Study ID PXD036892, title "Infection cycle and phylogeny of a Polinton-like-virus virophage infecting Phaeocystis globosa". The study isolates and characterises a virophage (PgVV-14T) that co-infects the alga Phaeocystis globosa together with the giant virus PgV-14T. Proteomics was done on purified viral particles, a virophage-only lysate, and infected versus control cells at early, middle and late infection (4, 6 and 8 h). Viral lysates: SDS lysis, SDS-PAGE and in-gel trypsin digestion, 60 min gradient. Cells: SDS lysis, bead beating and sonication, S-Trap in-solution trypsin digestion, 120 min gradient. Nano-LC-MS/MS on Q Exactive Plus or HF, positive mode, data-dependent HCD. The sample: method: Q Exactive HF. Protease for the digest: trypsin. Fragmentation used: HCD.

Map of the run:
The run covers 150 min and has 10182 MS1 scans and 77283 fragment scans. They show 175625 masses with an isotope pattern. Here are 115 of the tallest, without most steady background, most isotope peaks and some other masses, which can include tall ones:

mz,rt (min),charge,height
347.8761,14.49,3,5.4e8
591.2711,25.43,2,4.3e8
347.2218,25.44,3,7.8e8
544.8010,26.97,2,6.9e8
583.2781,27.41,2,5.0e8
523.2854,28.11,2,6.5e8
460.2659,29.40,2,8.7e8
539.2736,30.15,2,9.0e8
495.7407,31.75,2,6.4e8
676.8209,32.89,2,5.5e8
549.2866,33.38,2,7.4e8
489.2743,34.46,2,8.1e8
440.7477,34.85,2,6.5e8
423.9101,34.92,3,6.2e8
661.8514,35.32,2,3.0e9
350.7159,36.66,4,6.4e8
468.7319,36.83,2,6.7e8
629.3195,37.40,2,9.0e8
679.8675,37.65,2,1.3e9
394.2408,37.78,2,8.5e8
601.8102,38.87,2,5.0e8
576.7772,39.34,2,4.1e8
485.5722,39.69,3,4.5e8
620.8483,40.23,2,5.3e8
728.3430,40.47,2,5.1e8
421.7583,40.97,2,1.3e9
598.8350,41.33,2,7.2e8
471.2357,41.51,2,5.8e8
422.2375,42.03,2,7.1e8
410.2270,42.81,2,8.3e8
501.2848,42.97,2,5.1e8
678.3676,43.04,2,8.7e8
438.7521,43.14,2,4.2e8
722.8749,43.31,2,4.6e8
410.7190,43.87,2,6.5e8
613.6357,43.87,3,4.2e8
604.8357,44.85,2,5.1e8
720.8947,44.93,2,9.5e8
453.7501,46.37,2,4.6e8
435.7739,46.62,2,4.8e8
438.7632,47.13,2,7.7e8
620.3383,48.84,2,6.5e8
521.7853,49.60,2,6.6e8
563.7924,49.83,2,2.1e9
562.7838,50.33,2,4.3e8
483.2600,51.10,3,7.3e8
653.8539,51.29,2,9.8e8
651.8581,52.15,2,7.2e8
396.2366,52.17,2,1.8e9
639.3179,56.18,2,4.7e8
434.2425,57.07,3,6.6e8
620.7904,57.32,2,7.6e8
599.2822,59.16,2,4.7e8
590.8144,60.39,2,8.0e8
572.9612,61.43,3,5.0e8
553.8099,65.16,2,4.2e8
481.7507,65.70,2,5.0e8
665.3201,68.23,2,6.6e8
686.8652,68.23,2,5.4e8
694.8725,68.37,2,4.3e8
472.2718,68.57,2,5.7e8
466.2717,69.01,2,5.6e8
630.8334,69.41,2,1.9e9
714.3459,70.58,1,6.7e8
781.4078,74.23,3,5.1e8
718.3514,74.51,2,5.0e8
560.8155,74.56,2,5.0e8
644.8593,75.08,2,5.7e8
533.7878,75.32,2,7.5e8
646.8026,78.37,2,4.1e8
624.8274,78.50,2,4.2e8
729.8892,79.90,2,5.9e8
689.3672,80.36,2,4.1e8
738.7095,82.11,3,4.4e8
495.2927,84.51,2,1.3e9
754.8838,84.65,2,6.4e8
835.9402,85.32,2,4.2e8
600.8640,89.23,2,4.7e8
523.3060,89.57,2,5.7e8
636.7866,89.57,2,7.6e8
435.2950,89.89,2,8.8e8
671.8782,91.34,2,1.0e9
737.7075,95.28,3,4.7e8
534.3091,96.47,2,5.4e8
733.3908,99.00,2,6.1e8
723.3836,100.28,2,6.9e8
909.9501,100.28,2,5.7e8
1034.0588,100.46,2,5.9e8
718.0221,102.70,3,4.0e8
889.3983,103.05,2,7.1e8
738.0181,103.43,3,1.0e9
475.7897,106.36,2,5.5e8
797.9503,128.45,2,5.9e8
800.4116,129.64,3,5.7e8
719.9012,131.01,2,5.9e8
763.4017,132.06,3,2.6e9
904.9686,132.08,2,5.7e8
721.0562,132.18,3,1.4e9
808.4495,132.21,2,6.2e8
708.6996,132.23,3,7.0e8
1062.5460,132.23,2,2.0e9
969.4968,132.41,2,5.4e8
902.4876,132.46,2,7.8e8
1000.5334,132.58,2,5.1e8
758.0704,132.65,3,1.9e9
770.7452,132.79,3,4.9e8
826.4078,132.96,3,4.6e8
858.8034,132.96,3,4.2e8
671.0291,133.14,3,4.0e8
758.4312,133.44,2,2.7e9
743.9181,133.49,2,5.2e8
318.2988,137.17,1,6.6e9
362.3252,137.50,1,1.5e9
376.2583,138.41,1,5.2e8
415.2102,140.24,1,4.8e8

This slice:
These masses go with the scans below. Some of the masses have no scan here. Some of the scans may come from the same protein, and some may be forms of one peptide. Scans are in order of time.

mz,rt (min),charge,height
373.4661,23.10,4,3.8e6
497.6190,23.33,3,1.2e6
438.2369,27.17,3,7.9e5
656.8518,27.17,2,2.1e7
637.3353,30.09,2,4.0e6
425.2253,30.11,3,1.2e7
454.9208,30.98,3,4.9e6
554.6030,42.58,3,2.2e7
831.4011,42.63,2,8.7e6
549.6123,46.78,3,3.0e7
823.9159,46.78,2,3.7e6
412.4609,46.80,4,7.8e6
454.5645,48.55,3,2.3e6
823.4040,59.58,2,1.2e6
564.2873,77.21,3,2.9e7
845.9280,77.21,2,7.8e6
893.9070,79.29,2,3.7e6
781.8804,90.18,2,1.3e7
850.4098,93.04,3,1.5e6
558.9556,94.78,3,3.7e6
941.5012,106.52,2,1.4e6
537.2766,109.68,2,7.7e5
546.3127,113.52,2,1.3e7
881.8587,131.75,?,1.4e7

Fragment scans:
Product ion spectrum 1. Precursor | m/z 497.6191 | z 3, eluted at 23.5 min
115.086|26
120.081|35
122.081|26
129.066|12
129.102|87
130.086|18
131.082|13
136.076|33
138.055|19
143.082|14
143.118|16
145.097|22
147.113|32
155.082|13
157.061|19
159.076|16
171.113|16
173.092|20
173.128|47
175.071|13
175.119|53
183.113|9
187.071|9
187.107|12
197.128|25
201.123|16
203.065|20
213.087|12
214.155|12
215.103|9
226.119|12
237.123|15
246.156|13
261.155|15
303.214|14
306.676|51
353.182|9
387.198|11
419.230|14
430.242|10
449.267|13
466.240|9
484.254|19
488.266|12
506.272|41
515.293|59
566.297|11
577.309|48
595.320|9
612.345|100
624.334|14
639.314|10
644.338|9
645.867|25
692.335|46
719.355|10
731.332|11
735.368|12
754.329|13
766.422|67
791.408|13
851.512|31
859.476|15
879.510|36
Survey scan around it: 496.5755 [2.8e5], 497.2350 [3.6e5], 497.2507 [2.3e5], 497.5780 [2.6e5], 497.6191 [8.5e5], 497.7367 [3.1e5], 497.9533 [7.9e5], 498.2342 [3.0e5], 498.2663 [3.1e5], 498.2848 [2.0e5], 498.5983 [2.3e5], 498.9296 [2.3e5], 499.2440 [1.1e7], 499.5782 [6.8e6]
Top candidate: TVGRPTPGLPPDRK, almost certain
Protein: Small nuclear ribonucleoprotein Sm D3 (PANT1444_LOCUS21722, A0A7S0I635, Phaeocystis antarctica)
Ions assigned: y1-H2O (129.10); y1-NH3 (130.09); y1 (147.11); a2 (173.13); b2-H2O (183.11); b2 (201.12); y2 (303.21); b6^2 (306.68); int(PTPG) (353.18); int(PPDR) (466.24); y4 (515.29); b6-NH3 (595.32); b6 (612.35); y12^2 (645.87); b8 (766.42); a9 (851.51); b9 (879.51)

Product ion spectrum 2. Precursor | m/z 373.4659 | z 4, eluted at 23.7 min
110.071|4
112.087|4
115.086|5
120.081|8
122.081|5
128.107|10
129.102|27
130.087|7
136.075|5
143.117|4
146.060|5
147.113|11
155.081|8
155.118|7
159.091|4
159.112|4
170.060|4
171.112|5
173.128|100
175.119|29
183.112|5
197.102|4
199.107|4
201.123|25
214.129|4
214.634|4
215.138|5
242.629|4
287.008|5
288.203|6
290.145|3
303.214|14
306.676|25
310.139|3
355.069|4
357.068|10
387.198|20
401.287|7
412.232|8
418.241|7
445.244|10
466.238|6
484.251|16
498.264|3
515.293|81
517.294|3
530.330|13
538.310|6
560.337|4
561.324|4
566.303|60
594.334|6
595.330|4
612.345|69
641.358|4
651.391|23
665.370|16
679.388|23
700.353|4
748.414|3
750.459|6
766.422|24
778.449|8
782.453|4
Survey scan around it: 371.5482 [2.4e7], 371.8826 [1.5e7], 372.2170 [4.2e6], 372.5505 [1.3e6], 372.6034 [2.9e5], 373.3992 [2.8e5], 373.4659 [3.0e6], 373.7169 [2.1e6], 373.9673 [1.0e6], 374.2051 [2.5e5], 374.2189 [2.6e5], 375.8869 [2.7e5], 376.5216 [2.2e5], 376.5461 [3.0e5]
Same neutral mass as scan 1, at another charge and at about the same time. The peaks in common include scan 1's b2, b6, b6^2, b8, y1, y2 and y4.
Top candidate: TVGRPTPGLPPDRK, almost certain
Protein: Small nuclear ribonucleoprotein Sm D3 (PANT1444_LOCUS21722, A0A7S0I635, Phaeocystis antarctica)
Ions assigned: Imm-R-NH3 (112.09); y1-H2O (129.10); y1-NH3 (130.09); int(GL-CO) (143.12); y1 (147.11); int(PG) (155.08); int(GL) (171.11); a2 (173.13); b2-H2O (183.11); int(PT) (199.11); b2 (201.12); int(GR) (214.13); y2 (303.21); b6^2 (306.68); int(PPD) (310.14); int(GRPT) (412.23); y3 (418.24); int(PPDR) (466.24); y4-NH3 (498.26); y4 (515.29); b6-H2O (594.33); b6 (612.35); b8-H2O (748.41); b8 (766.42); y7 (782.45)

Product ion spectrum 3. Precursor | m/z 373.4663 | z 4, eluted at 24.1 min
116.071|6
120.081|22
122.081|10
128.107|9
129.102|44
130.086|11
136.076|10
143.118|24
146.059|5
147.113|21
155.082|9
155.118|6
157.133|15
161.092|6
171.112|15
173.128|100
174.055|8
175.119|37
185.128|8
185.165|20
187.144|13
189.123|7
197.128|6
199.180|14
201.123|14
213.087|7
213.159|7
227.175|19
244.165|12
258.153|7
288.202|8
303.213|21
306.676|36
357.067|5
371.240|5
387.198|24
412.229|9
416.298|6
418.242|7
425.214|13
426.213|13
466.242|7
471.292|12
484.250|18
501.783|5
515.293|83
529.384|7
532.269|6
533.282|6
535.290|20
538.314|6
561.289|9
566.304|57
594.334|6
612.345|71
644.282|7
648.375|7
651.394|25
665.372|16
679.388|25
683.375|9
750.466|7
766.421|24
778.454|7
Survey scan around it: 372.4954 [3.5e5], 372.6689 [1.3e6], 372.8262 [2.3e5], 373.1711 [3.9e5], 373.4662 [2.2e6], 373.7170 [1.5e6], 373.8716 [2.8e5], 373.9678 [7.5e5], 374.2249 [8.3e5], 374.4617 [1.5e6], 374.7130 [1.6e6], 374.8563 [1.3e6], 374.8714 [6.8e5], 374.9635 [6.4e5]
The same neutral mass as scan 1, in a different charge state. Shared peaks include that scan's b2, b6, b6^2, b8, y1, y2 and y4.
Top candidate: TVGRPTPGLPPDRK, almost certain
Protein: Small nuclear ribonucleoprotein Sm D3 (PANT1444_LOCUS21722, A0A7S0I635, Phaeocystis antarctica)
Ions assigned: y1-H2O (129.10); y1-NH3 (130.09); y1 (147.11); a2 (173.13); b2 (201.12); y4^2 (258.15); y2 (303.21); b6^2 (306.68); int(GRPT) (412.23); y3 (418.24); int(PPDR) (466.24); y4 (515.29); b6-H2O (594.33); b6 (612.35); b8 (766.42)

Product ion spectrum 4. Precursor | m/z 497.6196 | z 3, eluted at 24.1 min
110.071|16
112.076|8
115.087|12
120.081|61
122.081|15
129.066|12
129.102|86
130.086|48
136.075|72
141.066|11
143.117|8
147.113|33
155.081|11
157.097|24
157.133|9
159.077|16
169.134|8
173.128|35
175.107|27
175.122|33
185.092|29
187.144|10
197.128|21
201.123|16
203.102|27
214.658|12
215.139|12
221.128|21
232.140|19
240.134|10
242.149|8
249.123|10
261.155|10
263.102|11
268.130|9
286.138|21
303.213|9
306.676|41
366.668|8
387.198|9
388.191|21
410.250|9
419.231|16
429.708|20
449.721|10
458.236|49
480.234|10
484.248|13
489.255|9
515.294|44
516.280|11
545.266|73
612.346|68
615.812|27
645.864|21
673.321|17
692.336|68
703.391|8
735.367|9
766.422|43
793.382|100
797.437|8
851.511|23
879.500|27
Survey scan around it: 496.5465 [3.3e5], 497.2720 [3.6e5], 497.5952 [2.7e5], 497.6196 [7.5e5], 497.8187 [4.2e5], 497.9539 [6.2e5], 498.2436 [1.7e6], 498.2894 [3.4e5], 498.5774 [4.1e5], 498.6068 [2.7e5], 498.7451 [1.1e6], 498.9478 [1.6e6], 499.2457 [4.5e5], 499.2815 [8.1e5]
Same neutral mass as scan 3, at another charge and at about the same time. Recurring here: that scan's b2, b6, b6^2, b8, y1, y2 and y4.
Top candidate: TVGRPTPGLPPDRK, almost certain
Protein: Small nuclear ribonucleoprotein Sm D3 (PANT1444_LOCUS21722, A0A7S0I635, Phaeocystis antarctica)
Ions assigned: y1-H2O (129.10); y1-NH3 (130.09); y1 (147.11); a2 (173.13); b2 (201.12); b3-H2O (240.13); y2 (303.21); b6^2 (306.68); int(VGRP) (410.25); y4 (515.29); b6 (612.35); y12^2 (645.86); b8 (766.42); a9 (851.51); b9 (879.50)

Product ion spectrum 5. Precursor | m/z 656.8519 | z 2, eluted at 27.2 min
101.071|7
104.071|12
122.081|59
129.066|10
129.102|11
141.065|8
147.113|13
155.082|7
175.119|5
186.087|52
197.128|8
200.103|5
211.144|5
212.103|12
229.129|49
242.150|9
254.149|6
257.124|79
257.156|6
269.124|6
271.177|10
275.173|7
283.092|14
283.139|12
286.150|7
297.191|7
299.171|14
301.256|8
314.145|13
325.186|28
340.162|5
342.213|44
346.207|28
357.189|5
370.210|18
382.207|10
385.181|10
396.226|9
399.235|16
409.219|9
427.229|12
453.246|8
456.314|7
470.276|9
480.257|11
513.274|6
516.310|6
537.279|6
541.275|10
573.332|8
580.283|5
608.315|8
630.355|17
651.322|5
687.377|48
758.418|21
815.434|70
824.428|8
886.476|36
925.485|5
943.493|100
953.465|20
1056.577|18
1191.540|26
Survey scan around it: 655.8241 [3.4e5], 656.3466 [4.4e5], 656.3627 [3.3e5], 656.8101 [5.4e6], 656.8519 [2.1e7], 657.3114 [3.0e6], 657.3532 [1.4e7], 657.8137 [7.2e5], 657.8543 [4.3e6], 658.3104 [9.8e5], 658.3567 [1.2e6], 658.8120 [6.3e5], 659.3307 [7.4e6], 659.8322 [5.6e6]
Top candidate: AGGALGAGAGGGGIAQK, almost certain
Protein: Uncharacterized protein (PANT1444_LOCUS11678, A0A7S0EQ26, Phaeocystis antarctica)
Ions assigned: a2 (101.07); b2 (129.07); y1-H2O (129.10); y1 (147.11); b3 (186.09); int(AQ) (200.10); a4 (229.13); int(GAL) (242.15); b4 (257.12); y2 (275.17); int(GGAL) (299.17); a5 (342.21); y3 (346.21); b5 (370.21); a6 (399.24); b6-H2O (409.22); b6 (427.23); b7-H2O (480.26); y5 (516.31); b8-H2O (537.28); y6 (573.33); b9-H2O (608.32); y7 (630.36); y8 (687.38); y9 (758.42); y10 (815.43); y11 (886.48); y12 (943.49); y13 (1056.58)

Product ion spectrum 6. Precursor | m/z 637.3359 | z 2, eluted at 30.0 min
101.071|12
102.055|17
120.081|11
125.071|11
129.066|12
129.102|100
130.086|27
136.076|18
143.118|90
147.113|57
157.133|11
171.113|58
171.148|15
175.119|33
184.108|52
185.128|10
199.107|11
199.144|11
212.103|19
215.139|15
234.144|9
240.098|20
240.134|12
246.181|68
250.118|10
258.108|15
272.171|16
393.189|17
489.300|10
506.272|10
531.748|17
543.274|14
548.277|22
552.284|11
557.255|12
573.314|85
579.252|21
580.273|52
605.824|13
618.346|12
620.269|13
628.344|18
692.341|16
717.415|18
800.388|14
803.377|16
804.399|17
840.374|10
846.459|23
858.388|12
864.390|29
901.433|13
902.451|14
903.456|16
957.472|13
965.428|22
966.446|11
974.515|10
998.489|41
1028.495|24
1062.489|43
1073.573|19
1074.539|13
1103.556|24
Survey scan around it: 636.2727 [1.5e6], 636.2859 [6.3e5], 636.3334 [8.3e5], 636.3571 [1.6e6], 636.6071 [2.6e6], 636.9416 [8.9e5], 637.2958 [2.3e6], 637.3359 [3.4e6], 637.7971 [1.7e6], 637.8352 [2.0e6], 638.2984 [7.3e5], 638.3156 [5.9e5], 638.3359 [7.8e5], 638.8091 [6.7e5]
Top candidate: GIEQEVEKDVK, almost certain
Protein: VDE lipocalin domain-containing protein (PANT1444_LOCUS5070, A0A7S0HHD0, Phaeocystis antarctica)
Ions assigned: Imm-Q (101.07); Imm-E (102.06); y1-H2O (129.10); y1-NH3 (130.09); a2 (143.12); y1 (147.11); b2 (171.11); y2 (246.18); y4 (489.30); y9-H2O^2 (543.27); y9^2 (552.28); b5 (557.26); y5 (618.35); y6 (717.42); y7 (846.46); y8 (974.52); b9 (1028.50); y9 (1103.56)

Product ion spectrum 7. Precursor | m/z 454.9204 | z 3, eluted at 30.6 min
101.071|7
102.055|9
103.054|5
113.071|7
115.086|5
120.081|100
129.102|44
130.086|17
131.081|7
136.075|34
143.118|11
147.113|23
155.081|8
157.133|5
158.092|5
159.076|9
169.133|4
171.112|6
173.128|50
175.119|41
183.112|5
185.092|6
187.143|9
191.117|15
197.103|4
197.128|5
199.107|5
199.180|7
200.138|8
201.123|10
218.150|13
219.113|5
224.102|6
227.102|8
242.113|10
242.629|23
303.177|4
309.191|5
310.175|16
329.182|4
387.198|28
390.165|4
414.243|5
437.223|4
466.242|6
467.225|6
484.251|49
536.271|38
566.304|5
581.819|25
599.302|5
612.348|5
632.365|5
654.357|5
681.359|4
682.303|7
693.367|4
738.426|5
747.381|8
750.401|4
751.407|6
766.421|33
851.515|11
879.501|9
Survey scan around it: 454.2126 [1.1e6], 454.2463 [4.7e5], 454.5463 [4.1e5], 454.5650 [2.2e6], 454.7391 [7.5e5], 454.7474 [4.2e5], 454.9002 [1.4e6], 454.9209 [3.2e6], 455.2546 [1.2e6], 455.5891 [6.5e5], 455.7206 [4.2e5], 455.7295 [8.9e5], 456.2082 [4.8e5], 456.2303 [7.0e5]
Against scan 2, the neutral mass is about 128.10 Da lighter. Shared peaks include that scan's b2, b6 and b8. Shifted by that mass: scan 2's y2 to 175.12 (y1 here), y4 to 387.20 (y3 here), y7 to 654.36 (y6 here).
Top candidate: TVGRPTPGLPPDR, almost certain
Protein: Small nuclear ribonucleoprotein Sm D3 (PANT1444_LOCUS21722, A0A7S0I635, Phaeocystis antarctica)
Ions assigned: y1-NH3 (158.09); a2 (173.13); y1 (175.12); b2-H2O (183.11); b2 (201.12); y4^2 (242.63); y3 (387.20); b4 (414.24); y4-H2O (466.24); y4-NH3 (467.23); y4 (484.25); y11^2 (581.82); b6 (612.35); y6 (654.36); a8 (738.43); y7 (751.41); b8 (766.42); b9 (879.50)

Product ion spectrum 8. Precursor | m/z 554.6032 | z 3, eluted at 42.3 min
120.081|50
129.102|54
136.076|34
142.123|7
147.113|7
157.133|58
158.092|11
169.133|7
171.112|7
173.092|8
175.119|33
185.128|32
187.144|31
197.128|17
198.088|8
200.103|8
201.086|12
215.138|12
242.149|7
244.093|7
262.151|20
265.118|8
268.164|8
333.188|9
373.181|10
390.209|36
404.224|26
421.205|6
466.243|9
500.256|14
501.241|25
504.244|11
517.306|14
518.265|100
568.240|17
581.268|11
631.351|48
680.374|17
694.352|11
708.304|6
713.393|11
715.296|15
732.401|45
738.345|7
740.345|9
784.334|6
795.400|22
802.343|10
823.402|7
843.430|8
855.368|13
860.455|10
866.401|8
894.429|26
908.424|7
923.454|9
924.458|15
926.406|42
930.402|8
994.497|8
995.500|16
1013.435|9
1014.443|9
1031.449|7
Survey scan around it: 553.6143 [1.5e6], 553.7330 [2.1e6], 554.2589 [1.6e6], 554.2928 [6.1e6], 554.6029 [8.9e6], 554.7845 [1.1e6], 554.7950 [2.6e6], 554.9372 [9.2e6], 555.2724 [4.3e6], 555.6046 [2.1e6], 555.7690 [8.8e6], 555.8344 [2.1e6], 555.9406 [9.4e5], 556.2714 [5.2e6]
Top candidate: KYEM(+15.99)FSQTLQQSR, almost certain
Protein: Vesicle-fusing ATPase (PANT1444_LOCUS8170, A0A7S0HIX5, Phaeocystis antarctica)
Ions assigned: Imm-F (120.08); Imm-Y (136.08); y1-NH3 (158.09); y1 (175.12); int(TL-CO) (187.14); int(TL-H2O) (197.13); int(TL) (215.14); int(LQ) (242.15); y2 (262.15); y3-NH3 (373.18); y3 (390.21); b3 (421.21); y4-H2O (500.26); y4-NH3 (501.24); b4-CH4SO (504.24); y4 (518.27); b4 (568.24); y5 (631.35); y6 (732.40); b6-CH4SO (738.35); b6-H2O (784.33); b6 (802.34); y7-NH3 (843.43); y7 (860.46); b7-CH4SO (866.40); b7 (930.40); b8-H2O (1013.44); b8-H2O 13C (1014.44); b8 (1031.45)

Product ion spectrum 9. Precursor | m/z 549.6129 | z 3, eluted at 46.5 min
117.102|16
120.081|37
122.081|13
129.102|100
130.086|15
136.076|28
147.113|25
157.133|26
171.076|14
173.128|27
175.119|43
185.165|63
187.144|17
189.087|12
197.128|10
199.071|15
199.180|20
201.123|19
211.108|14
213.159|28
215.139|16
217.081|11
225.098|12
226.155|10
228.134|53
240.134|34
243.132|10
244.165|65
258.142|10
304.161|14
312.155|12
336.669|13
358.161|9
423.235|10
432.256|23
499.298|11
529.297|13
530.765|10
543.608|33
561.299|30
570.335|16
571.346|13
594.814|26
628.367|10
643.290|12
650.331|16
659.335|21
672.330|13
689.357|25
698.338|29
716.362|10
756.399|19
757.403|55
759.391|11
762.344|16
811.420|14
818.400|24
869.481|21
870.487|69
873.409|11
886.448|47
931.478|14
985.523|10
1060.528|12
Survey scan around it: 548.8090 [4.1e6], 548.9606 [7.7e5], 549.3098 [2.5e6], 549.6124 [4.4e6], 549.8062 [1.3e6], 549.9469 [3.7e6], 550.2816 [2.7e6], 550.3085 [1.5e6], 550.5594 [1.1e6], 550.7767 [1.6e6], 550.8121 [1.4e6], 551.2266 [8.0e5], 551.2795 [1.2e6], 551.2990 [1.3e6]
Top candidate: ESIEKEIEQEKER, almost certain
Protein: Vesicle-fusing ATPase (PANT1444_LOCUS8170, A0A7S0HIX5, Phaeocystis antarctica)
Ions assigned: y1 (175.12); a2 (189.09); b2-H2O (199.07); b2 (217.08); y2 (304.16); b3-H2O (312.16); y5-NH3^2 (336.67); y3 (432.26); y8^2 (530.77); precursor-H2O^3 (543.61); y4 (561.30); y9^2 (594.81); y10-H2O^2 (650.33); y10^2 (659.34); b11^2 (672.33); y5 (689.36); b6-H2O (698.34); y12^2 (759.39); b7-H2O (811.42); y6 (818.40); y7 (931.48); y8 (1060.53)

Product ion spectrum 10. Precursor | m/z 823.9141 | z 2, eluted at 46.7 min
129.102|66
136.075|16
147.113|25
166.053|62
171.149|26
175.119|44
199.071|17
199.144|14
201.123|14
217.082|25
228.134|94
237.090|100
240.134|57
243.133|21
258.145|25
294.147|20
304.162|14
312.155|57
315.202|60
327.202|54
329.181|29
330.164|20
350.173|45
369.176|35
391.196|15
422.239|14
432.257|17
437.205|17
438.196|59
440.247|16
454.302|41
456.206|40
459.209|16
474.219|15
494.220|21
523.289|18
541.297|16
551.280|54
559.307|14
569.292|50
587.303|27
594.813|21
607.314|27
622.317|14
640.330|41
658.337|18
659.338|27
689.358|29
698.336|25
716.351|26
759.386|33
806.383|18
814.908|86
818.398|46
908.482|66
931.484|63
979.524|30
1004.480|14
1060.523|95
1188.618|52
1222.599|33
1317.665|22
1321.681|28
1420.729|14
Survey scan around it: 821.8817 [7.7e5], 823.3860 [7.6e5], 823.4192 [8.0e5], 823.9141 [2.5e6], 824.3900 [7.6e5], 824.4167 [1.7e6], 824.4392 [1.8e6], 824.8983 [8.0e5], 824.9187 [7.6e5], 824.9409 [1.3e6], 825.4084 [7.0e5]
The same neutral mass as scan 9, in a different charge state and at about the same time. Recurring here: scan 9's y3, y5, y6, y7, y8, y9^2, y10^2 and y12^2.
Top candidate: ESIEKEIEQEKER, almost certain
Protein: Vesicle-fusing ATPase (PANT1444_LOCUS8170, A0A7S0HIX5, Phaeocystis antarctica)
Ions assigned: y1 (175.12); b2-H2O (199.07); b2 (217.08); y2 (304.16); b3-H2O (312.16); b3 (330.16); y3 (432.26); b4 (459.21); a5 (559.31); b5-H2O (569.29); b5 (587.30); y9^2 (594.81); y10^2 (659.34); y5 (689.36); b6-H2O (698.34); b6 (716.35); y12^2 (759.39); precursor-H2O^2 (814.91); y6 (818.40); y7 (931.48); y8 (1060.52); y9 (1188.62); y10 (1317.67)

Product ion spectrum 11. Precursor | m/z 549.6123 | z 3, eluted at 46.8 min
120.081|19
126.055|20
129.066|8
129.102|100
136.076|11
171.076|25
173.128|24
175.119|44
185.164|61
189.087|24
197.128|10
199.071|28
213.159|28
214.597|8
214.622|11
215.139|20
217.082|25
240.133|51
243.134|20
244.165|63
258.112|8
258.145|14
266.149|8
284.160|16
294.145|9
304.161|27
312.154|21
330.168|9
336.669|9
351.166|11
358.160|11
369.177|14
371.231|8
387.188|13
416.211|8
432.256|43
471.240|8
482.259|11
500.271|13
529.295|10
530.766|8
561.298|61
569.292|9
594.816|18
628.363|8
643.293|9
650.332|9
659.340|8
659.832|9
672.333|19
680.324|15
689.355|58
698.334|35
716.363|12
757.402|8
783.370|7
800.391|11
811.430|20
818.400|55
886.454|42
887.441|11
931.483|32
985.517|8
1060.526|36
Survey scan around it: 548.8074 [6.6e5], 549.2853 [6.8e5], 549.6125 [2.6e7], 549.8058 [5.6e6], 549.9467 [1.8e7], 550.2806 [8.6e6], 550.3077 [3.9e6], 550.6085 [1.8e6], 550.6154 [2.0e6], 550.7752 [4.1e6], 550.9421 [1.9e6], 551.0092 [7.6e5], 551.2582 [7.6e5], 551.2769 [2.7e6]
The same neutral mass as scan 10, at another charge and at about the same time. The peaks in common include that scan's y2, y3, y5, y6, y7, y8, y9^2 and y10^2.
Top candidate: ESIEKEIEQEKER, almost certain
Protein: Vesicle-fusing ATPase (PANT1444_LOCUS8170, A0A7S0HIX5, Phaeocystis antarctica)
Ions assigned: y1 (175.12); a2 (189.09); b2-H2O (199.07); int(IE-CO) (215.14); b2 (217.08); int(EK-H2O) (240.13); int(IE) (243.13); int(EK) (258.15); y2 (304.16); b3-H2O (312.15); b3 (330.17); y5-NH3^2 (336.67); int(EKE-H2O) (369.18); int(IEK) (371.23); int(EKE) (387.19); y3 (432.26); int(IEKE) (500.27); y8^2 (530.77); y4 (561.30); b5-H2O (569.29); y9^2 (594.82); y10-H2O^2 (650.33); y10^2 (659.34); b11^2 (672.33); y5 (689.36); b6-H2O (698.33); y6-H2O (800.39); y6 (818.40); y7 (931.48); y8 (1060.53)

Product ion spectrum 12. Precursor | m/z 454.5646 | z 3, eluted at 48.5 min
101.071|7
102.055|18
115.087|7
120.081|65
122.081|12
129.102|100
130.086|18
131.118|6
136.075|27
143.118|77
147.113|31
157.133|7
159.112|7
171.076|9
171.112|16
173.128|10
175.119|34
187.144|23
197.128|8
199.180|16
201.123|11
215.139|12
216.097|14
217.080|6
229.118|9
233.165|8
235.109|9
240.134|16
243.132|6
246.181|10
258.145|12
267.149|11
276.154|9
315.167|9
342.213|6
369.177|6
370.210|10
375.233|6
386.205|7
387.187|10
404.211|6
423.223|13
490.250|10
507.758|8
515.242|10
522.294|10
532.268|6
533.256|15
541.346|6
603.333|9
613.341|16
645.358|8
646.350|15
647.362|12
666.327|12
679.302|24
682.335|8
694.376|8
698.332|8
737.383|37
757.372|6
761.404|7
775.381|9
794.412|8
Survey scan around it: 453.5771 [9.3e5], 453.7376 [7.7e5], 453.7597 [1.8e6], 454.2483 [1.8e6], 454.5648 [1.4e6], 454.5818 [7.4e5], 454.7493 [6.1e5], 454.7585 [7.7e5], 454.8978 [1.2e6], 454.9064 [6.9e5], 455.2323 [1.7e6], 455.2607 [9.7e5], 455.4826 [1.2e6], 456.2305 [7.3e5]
Against scan 10, the neutral mass is about 285.14 Da lighter. Shared peaks include scan 10's b2. Shifted by that mass: scan 10's y3 to 147.11 (y1 here), y5 to 404.21 (y3 here), y6 to 533.26 (y4 here), y8 to 775.38 (y6 here).
Top candidate: ESIEKEIEQEK, almost certain
Protein: Vesicle-fusing ATPase (PANT1444_LOCUS8170, A0A7S0HIX5, Phaeocystis antarctica)
Ions assigned: Imm-Q (101.07); a1 (102.06); y1-H2O (129.10); y1-NH3 (130.09); y1 (147.11); b2 (217.08); y2-H2O (258.15); y2 (276.15); y3-H2O (386.21); y3-NH3 (387.19); y3 (404.21); y8-H2O^2 (507.76); y4-H2O (515.24); y4 (533.26); b6-H2O (698.33); y6-H2O (757.37); y6 (775.38)

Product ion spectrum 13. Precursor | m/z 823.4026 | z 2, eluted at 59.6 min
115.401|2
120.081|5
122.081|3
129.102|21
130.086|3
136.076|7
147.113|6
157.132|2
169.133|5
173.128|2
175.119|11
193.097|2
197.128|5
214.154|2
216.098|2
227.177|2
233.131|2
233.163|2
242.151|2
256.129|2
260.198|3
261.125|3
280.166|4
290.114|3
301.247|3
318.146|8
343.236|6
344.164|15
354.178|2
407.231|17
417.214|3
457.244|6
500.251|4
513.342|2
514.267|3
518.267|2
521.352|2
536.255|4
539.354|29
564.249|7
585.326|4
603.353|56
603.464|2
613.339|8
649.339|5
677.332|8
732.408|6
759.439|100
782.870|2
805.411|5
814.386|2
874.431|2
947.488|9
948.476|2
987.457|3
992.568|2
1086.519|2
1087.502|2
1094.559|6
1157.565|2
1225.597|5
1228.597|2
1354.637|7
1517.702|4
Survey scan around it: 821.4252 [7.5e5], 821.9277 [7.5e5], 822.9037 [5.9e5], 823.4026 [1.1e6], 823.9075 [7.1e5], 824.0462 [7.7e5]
Top candidate: no confident match

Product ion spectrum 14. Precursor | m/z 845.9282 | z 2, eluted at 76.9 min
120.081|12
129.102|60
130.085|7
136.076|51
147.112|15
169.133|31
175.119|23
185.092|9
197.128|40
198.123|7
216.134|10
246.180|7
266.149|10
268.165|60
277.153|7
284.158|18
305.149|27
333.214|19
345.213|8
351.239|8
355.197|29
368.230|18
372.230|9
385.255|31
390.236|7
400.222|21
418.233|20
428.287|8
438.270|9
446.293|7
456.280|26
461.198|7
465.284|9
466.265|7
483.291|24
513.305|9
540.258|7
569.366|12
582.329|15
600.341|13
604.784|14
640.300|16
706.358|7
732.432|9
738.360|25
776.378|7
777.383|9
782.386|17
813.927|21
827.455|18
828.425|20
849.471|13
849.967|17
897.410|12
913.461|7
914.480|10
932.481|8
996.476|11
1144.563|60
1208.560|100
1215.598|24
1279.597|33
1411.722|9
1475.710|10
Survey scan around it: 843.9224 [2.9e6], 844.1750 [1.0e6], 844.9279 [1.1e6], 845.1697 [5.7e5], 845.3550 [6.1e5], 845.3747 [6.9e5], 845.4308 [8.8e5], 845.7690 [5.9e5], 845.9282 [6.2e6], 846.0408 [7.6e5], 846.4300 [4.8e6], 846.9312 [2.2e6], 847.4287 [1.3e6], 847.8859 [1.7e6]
Top candidate: KSPVAPDVDLEFM(+15.99)AR, almost certain
Protein: Vesicle-fusing ATPase (PANT1444_LOCUS8170, A0A7S0HIX5, Phaeocystis antarctica)
Ions assigned: Imm-F (120.08); y1 (175.12); b2-H2O (198.12); b2 (216.13); int(SPV-H2O) (266.15); int(PVA) (268.17); int(SPV) (284.16); int(SPVA) (355.20); b5-H2O (465.28); b5-NH3 (466.27); b5 (483.29); y4 (540.26); y10^2 (604.78); y11^2 (640.30); y13-CH4SO^2 (706.36); y13^2 (738.36); y6 (782.39); precursor-CH4SO^2 (813.93); y7 (897.41); y8-CH4SO (932.48); y8 (996.48); y10-CH4SO (1144.56); y10 (1208.56); y11-CH4SO (1215.60); y11 (1279.60); y13-CH4SO (1411.72); y13 (1475.71)

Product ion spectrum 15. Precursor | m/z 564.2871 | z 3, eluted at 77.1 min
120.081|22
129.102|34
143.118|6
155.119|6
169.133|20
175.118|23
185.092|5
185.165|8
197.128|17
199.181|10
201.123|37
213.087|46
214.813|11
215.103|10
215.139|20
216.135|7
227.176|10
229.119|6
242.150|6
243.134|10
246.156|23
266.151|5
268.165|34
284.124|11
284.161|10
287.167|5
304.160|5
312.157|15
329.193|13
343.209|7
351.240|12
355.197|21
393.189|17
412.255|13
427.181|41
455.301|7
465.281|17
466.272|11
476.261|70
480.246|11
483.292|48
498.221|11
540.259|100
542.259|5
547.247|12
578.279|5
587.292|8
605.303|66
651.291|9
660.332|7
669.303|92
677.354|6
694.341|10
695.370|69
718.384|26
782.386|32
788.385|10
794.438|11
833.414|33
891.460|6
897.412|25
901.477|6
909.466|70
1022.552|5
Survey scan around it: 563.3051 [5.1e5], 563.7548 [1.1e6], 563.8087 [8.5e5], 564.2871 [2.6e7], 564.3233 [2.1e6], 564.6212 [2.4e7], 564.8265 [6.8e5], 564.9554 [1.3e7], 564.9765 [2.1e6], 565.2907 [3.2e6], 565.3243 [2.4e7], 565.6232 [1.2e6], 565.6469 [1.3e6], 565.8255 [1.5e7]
Same neutral mass as scan 14, in a different charge state and at about the same time. The peaks in common include scan 14's b2, b5, y1, y4, y6 and y7.
Top candidate: KSPVAPDVDLEFM(+15.99)AR, almost certain
Protein: Vesicle-fusing ATPase (PANT1444_LOCUS8170, A0A7S0HIX5, Phaeocystis antarctica)
Ions assigned: Imm-F (120.08); int(PV-CO) (169.13); y1 (175.12); int(SP) (185.09); int(PV) (197.13); int(DL-CO) (201.12); int(PD) (213.09); int(DV) (215.10); int(LE-CO) (215.14); b2 (216.14); int(DL) (229.12); b5^2 (242.15); int(LE) (243.13); y2 (246.16); int(SPV-H2O) (266.15); int(PVA) (268.17); int(APD) (284.12); int(SPV) (284.16); int(PDV) (312.16); y3-CH4SO (329.19); int(SPVA) (355.20); y3 (393.19); b4 (412.26); int(PDVD) (427.18); b5-H2O (465.28); y4-CH4SO (476.26); int(PVAPD) (480.25); b5 (483.29); y4 (540.26); y9-H2O^2 (547.25); y5-CH4SO (605.30); y5-H2O (651.29); y5 (669.30); b7 (695.37); y6-CH4SO (718.38); y6 (782.39); b8 (794.44); y7-CH4SO (833.41); b9-H2O (891.46); y7 (897.41); b9 (909.47); b10 (1022.55)

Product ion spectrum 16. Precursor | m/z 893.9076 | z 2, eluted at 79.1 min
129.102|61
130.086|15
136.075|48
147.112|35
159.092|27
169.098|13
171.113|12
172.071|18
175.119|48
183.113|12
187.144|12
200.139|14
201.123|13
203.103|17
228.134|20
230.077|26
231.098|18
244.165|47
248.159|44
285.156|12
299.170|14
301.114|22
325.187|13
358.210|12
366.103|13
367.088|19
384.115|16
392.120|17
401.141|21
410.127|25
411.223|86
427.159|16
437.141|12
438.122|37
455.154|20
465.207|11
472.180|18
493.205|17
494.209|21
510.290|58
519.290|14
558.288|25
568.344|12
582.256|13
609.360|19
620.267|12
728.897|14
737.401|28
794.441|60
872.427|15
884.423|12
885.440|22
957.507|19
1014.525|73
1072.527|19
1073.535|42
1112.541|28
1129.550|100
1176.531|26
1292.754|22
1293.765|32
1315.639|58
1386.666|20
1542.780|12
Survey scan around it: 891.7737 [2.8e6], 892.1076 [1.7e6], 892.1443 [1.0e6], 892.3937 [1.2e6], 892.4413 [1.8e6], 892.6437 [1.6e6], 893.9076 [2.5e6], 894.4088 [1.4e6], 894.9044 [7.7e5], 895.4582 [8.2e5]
Top candidate: GNNDAWDGYGGAVVYTK, almost certain
Protein: VDE lipocalin domain-containing protein (PANT1444_LOCUS5070, A0A7S0HHD0, Phaeocystis antarctica)
Ions assigned: y1-H2O (129.10); y1-NH3 (130.09); Imm-Y (136.08); y1 (147.11); Imm-W (159.09); int(AV) (171.11); b2 (172.07); int(GAV) (228.13); int(ND) (230.08); y2 (248.16); int(GGAV) (285.16); int(NDA) (301.11); b4-NH3 (384.12); b4 (401.14); y3 (411.22); b5-NH3 (455.15); b5 (472.18); y4 (510.29); y5 (609.36); y8 (794.44); y9 (957.51); y10 (1014.53); y11 (1129.55); y12 (1315.64); y13 (1386.67)

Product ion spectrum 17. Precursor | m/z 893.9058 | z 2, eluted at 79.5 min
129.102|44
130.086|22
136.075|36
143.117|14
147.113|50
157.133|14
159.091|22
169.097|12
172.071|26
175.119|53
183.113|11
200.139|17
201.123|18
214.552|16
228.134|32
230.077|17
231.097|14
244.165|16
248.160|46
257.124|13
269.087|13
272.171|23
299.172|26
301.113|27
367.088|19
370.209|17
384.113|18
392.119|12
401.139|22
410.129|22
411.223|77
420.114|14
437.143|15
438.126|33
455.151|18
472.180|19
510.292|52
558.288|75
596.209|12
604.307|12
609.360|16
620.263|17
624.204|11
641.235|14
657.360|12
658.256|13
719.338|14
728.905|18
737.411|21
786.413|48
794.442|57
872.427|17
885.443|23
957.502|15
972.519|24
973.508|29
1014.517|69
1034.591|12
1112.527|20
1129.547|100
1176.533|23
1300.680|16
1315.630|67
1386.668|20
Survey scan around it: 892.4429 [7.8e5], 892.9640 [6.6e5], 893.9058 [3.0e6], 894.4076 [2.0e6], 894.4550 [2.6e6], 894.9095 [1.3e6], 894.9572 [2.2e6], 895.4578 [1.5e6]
Same precursor as scan 16 and at about the same time. Shared peaks include that scan's y4, y5, y8, y9, y10, y11, y12 and y13.
Top candidate: GNNDAWDGYGGAVVYTK, almost certain
Protein: VDE lipocalin domain-containing protein (PANT1444_LOCUS5070, A0A7S0HHD0, Phaeocystis antarctica)
Ions assigned: y1-H2O (129.10); y1-NH3 (130.09); Imm-Y (136.08); y1 (147.11); Imm-W (159.09); b2 (172.07); int(GAV) (228.13); int(ND) (230.08); y2 (248.16); b3-NH3 (269.09); int(NDA) (301.11); b4-NH3 (384.11); b4 (401.14); y3 (411.22); b5-NH3 (455.15); b5 (472.18); y4 (510.29); y5 (609.36); b6-NH3 (641.24); b6 (658.26); y7 (737.41); y8 (794.44); y9 (957.50); y10 (1014.52); y11-NH3 (1112.53); y11 (1129.55); y12 (1315.63); y13 (1386.67)

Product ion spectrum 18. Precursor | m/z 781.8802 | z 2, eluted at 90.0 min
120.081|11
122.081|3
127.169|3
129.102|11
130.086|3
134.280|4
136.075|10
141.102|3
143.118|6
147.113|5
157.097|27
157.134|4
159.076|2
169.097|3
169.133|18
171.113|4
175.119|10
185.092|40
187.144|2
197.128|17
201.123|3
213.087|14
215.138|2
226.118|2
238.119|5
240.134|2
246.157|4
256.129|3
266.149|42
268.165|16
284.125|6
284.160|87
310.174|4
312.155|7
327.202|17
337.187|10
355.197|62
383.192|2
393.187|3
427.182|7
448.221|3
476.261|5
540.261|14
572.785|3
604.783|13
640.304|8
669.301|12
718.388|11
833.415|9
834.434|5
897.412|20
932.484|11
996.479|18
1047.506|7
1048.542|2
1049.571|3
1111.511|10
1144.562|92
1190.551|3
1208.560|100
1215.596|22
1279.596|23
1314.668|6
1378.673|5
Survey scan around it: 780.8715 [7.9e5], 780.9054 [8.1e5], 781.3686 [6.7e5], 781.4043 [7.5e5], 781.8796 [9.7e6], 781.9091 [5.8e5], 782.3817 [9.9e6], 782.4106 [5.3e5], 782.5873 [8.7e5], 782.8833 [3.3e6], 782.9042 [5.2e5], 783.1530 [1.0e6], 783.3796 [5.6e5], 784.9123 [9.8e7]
Compared with scan 15, this peptide measures about 128.09 Da lighter. Shared peaks include scan 15's y1, y2, y3, y4, y5 and y7. Moved by the same mass: that scan's b4 to 284.16 (b3 here), b5 to 355.20 (b4 here).
Top candidate: SPVAPDVDLEFM(+15.99)AR, almost certain
Protein: Vesicle-fusing ATPase (PANT1444_LOCUS8170, A0A7S0HIX5, Phaeocystis antarctica)
Ions assigned: Imm-F (120.08); int(AP-CO) (141.10); int(VA-CO) (143.12); a2 (157.10); int(AP) (169.10); int(PV-CO) (169.13); int(VA) (171.11); y1 (175.12); b2 (185.09); int(PV) (197.13); int(PD) (213.09); y2 (246.16); b3-H2O (266.15); int(PVA) (268.17); int(APD) (284.13); b3 (284.16); int(PDV) (312.16); a4 (327.20); b4-H2O (337.19); b4 (355.20); int(VAPD) (383.19); y3 (393.19); int(PDVD) (427.18); y4-CH4SO (476.26); y4 (540.26); y10-CH4SO^2 (572.79); y10^2 (604.78); y11^2 (640.30); y5 (669.30); y6-CH4SO (718.39); y7-CH4SO (833.42); y7 (897.41); y8-CH4SO (932.48); y8 (996.48); y9-CH4SO (1047.51); y9 (1111.51); y10-CH4SO (1144.56); y10-H2O (1190.55); y10 (1208.56); y11-CH4SO (1215.60); y11 (1279.60); y12-CH4SO (1314.67); y12 (1378.67)

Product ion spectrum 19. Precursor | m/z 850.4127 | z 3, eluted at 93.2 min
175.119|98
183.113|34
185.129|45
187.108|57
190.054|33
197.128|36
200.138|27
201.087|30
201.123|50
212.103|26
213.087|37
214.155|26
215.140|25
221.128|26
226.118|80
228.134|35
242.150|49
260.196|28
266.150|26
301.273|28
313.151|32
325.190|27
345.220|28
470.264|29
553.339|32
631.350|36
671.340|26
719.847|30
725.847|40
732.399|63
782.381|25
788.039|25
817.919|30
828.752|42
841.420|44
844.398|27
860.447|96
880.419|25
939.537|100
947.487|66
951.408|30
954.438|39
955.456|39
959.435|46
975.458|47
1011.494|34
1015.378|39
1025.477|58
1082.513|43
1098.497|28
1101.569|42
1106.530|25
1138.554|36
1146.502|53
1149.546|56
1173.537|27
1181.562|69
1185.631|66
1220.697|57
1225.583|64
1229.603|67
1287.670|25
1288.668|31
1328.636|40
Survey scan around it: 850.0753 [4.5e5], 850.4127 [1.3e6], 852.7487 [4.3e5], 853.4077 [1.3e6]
Top candidate: SVSDNDIRKYEM(+15.99)FSQTLQQSR isolated at M+1, more likely than not
Protein: Vesicle-fusing ATPase (PANT1444_LOCUS8170, A0A7S0HIX5, Phaeocystis antarctica), if the peptide is right
Ions assigned: y1 (175.12); b2 (187.11); y5 (631.35); y6 (732.40); y19^3 (788.04); precursor-NH3^3 (844.40); y8 (947.49); b16^2 (959.44); y19^2 (1181.56)

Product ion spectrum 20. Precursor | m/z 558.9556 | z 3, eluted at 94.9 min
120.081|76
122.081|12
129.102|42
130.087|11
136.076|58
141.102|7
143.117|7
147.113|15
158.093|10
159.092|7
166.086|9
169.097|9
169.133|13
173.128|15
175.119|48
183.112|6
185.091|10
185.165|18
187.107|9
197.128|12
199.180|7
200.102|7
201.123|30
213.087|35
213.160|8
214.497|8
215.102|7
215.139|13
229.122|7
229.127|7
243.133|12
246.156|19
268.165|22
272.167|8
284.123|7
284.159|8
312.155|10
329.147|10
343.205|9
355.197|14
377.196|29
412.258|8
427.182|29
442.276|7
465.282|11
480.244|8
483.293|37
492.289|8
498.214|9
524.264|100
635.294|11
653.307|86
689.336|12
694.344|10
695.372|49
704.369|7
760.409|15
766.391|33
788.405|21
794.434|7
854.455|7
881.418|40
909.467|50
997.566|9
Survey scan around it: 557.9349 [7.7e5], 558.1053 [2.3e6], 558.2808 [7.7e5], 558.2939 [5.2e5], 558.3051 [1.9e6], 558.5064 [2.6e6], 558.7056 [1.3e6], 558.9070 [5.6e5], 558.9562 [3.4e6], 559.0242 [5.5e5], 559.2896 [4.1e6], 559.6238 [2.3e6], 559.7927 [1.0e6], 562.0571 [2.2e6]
Relative to scan 15, the neutral mass is about 15.99 Da lighter. The peaks in common include scan 15's b4, b5, b7, b8, b9, y1 and y2. Shifted by that mass: that scan's y3 to 377.20, y4 to 524.26, y5 to 653.31, y6 to 766.39, y7 to 881.42.
Top candidate: KSPVAPDVDLEFMAR, almost certain
Protein: Vesicle-fusing ATPase (PANT1444_LOCUS8170, A0A7S0HIX5, Phaeocystis antarctica)
Ions assigned: Imm-F (120.08); int(AP-CO) (141.10); y1-NH3 (158.09); int(AP) (169.10); int(PV-CO) (169.13); y1 (175.12); int(SP) (185.09); int(DV-CO) (187.11); int(PV) (197.13); int(PD) (213.09); int(DV) (215.10); int(LE-CO) (215.14); y2-NH3 (229.13); int(LE) (243.13); y2 (246.16); int(PVA) (268.17); int(APD) (284.12); int(SPV) (284.16); int(PDV) (312.16); int(SPVA) (355.20); y3 (377.20); b4 (412.26); int(PDVD) (427.18); b5-H2O (465.28); int(PVAPD) (480.24); b5 (483.29); y4 (524.26); y5-H2O (635.29); y5 (653.31); b7 (695.37); y6 (766.39); b8 (794.43); y7 (881.42); b9 (909.47)

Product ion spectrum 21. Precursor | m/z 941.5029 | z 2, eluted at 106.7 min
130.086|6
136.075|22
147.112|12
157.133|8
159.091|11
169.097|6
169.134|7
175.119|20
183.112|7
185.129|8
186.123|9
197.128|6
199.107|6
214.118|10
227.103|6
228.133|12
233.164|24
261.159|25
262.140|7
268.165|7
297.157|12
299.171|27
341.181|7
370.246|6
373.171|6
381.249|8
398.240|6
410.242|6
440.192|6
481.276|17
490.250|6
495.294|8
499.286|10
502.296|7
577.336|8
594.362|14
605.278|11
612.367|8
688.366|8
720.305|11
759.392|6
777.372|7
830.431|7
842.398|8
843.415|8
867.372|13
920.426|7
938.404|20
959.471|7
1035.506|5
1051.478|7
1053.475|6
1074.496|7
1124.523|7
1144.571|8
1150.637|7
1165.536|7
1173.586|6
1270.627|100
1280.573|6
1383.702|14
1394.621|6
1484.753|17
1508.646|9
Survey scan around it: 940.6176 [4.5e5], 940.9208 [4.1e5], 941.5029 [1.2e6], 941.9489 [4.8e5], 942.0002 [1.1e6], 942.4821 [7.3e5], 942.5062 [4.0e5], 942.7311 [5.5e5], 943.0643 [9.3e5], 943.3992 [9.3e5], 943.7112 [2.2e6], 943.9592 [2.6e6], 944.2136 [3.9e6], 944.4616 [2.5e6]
Top candidate: ALNVTLPVDEAAGEAAAAAK, almost certain
Protein: PIH1D1/2/3 CS-like domain-containing protein (PANT1444_LOCUS17309, A0A7S0HW79, Phaeocystis antarctica)
Ions assigned: y1-NH3 (130.09); y1 (147.11); a2 (157.13); int(PV-CO) (169.13); b2 (185.13); int(NV-CO) (186.12); int(PV) (197.13); int(NV) (214.12); int(LN) (228.13); b3 (299.17); a4 (370.25); b4 (398.24); b5-H2O (481.28); b5 (499.29); y6 (502.30); b6-H2O (594.36); b6 (612.37); y8 (688.37); y9 (759.39); y10 (830.43); y11 (959.47); y12 (1074.50); y13 (1173.59); y14 (1270.63); y15 (1383.70); y16 (1484.75)

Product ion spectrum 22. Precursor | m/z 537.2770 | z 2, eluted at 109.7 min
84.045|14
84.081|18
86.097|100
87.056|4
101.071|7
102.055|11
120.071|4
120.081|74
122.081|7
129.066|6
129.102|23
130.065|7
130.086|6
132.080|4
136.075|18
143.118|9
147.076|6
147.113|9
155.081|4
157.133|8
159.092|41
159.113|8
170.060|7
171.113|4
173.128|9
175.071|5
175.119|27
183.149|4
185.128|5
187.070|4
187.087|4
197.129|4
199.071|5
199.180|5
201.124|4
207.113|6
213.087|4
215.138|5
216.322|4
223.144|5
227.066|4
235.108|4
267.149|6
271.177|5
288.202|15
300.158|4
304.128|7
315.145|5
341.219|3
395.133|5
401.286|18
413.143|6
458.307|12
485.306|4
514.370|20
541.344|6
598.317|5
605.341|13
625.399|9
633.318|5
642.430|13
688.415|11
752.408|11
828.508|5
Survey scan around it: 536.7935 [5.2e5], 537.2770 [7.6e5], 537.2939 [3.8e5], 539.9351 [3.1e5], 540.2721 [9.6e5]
Top candidate: SSFFM(+15.99)GLLR, almost certain
Protein: Heterogeneous nuclear ribonucleoprotein Q acidic domain-containing protein (PANT1444_LOCUS13066, A0A7S0HQD7, Phaeocystis antarctica)
Ions assigned: Imm-L/I (86.10); Imm-F (120.08); int(GL-CO) (143.12); a2 (147.08); int(GL) (171.11); b2 (175.07); y1 (175.12); int(SF-CO) (207.11); int(SF) (235.11); y2-NH3 (271.18); y2 (288.20); b3-H2O (304.13); y3 (401.29); y4 (458.31); y5-CH4SO (541.34); y5 (605.34); y6-CH4SO (688.42); y6 (752.41)

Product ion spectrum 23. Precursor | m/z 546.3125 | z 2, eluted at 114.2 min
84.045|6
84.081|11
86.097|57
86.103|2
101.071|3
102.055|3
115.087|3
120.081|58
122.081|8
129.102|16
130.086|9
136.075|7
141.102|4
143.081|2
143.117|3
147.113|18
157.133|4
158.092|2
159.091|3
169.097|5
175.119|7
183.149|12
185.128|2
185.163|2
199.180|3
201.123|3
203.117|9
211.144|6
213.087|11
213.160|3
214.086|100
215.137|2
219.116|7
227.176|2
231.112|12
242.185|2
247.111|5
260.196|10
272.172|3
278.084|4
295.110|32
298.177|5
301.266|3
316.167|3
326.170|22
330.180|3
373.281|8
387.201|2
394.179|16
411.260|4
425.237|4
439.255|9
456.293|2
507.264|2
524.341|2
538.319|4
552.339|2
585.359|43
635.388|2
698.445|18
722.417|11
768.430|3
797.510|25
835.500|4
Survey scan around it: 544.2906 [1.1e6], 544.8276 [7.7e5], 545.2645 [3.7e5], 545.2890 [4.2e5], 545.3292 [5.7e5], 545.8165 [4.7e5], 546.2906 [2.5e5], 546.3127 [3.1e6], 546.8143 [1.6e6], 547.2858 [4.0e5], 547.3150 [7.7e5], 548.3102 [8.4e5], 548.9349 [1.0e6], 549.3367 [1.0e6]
Top candidate: FM(+15.99)VLPDILK, almost certain
Protein: Small nuclear ribonucleoprotein Sm D3 (PANT1444_LOCUS21722, A0A7S0I635, Phaeocystis antarctica)
Ions assigned: Imm-K-NH3 (84.08); Imm-L/I (86.10); Imm-F (120.08); y1-H2O (129.10); y1-NH3 (130.09); y1 (147.11); int(LP-CO) (183.15); int(VL-CO) (185.16); int(IL-CO) (199.18); int(LP) (211.14); int(PD) (213.09); int(VL) (213.16); int(M(+15.99)V-CO) (219.12); int(IL) (227.18); b2-CH4SO (231.11); y2-H2O (242.19); int(M(+15.99)V) (247.11); y2 (260.20); b2 (295.11); int(LPD) (326.17); b3-CH4SO (330.18); y3 (373.28); b3 (394.18); int(VLPD) (425.24); int(LPDI) (439.26); b4 (507.26); y5 (585.36); y6 (698.45); b7-CH4SO (768.43); y7 (797.51)

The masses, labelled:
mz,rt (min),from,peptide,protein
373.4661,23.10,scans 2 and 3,TVGRPTPGLPPDRK,Small nuclear ribonucleoprotein Sm D3 (A0A7S0I635)
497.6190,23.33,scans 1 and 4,TVGRPTPGLPPDRK,Small nuclear ribonucleoprotein Sm D3 (A0A7S0I635)
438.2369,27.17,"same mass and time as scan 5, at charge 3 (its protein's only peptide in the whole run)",AGGALGAGAGGGGIAQK,Uncharacterized protein (A0A7S0EQ26) (rests on one peptide)
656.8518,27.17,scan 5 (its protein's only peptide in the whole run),AGGALGAGAGGGGIAQK,Uncharacterized protein (A0A7S0EQ26) (rests on one peptide)
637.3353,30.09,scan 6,GIEQEVEKDVK,VDE lipocalin domain-containing protein (A0A7S0HHD0)
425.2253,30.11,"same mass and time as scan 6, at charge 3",GIEQEVEKDVK,VDE lipocalin domain-containing protein (A0A7S0HHD0)
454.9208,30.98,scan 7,TVGRPTPGLPPDR,Small nuclear ribonucleoprotein Sm D3 (A0A7S0I635)
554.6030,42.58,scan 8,KYEM(+15.99)FSQTLQQSR,Vesicle-fusing ATPase (A0A7S0HIX5)
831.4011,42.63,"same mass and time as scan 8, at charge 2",KYEM(+15.99)FSQTLQQSR,Vesicle-fusing ATPase (A0A7S0HIX5)
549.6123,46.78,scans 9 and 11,ESIEKEIEQEKER,Vesicle-fusing ATPase (A0A7S0HIX5)
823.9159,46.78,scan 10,ESIEKEIEQEKER,Vesicle-fusing ATPase (A0A7S0HIX5)
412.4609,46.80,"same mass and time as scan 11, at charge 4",ESIEKEIEQEKER,Vesicle-fusing ATPase (A0A7S0HIX5)
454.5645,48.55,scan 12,ESIEKEIEQEK,Vesicle-fusing ATPase (A0A7S0HIX5)
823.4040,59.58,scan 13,unassigned,-
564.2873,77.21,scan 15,KSPVAPDVDLEFM(+15.99)AR,Vesicle-fusing ATPase (A0A7S0HIX5)
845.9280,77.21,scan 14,KSPVAPDVDLEFM(+15.99)AR,Vesicle-fusing ATPase (A0A7S0HIX5)
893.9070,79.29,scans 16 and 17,GNNDAWDGYGGAVVYTK,VDE lipocalin domain-containing protein (A0A7S0HHD0)
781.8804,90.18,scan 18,SPVAPDVDLEFM(+15.99)AR,Vesicle-fusing ATPase (A0A7S0HIX5)
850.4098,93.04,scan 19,SVSDNDIRKYEM(+15.99)FSQTLQQSR isolated at M+1 (uncertain),"Vesicle-fusing ATPase (A0A7S0HIX5), if the peptide is right"
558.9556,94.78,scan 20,KSPVAPDVDLEFMAR,Vesicle-fusing ATPase (A0A7S0HIX5)
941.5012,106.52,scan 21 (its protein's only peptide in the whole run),ALNVTLPVDEAAGEAAAAAK,PIH1D1/2/3 CS-like domain-containing protein (A0A7S0HW79) (rests on one peptide)
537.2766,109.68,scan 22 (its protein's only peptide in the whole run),SSFFM(+15.99)GLLR,Heterogeneous nuclear ribonucleoprotein Q acidic domain-containing protein (A0A7S0HQD7) (rests on one peptide)
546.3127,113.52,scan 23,FM(+15.99)VLPDILK,Small nuclear ribonucleoprotein Sm D3 (A0A7S0I635)
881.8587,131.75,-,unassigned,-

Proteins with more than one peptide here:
- Scans 1, 2, 3, 4, 7 and 23: 3 peptides of Small nuclear ribonucleoprotein Sm D3 (PANT1444_LOCUS21722, A0A7S0I635, Phaeocystis antarctica). These scans cover residues 103-111 and 141-154 of its 169 residues.
- Scans 6, 16 and 17: 2 peptides of VDE lipocalin domain-containing protein (PANT1444_LOCUS5070, A0A7S0HHD0, Phaeocystis antarctica). These scans cover residues 271-287 and 384-394 of its 402 residues.
- Scans 8, 9, 10, 11, 12, 14, 15, 18 and 20: 5 peptides of Vesicle-fusing ATPase (PANT1444_LOCUS8170, A0A7S0HIX5, Phaeocystis antarctica). These scans cover residues 655-669, 693-705 and 751-763 of its 808 residues. Scan 19 may belong here too.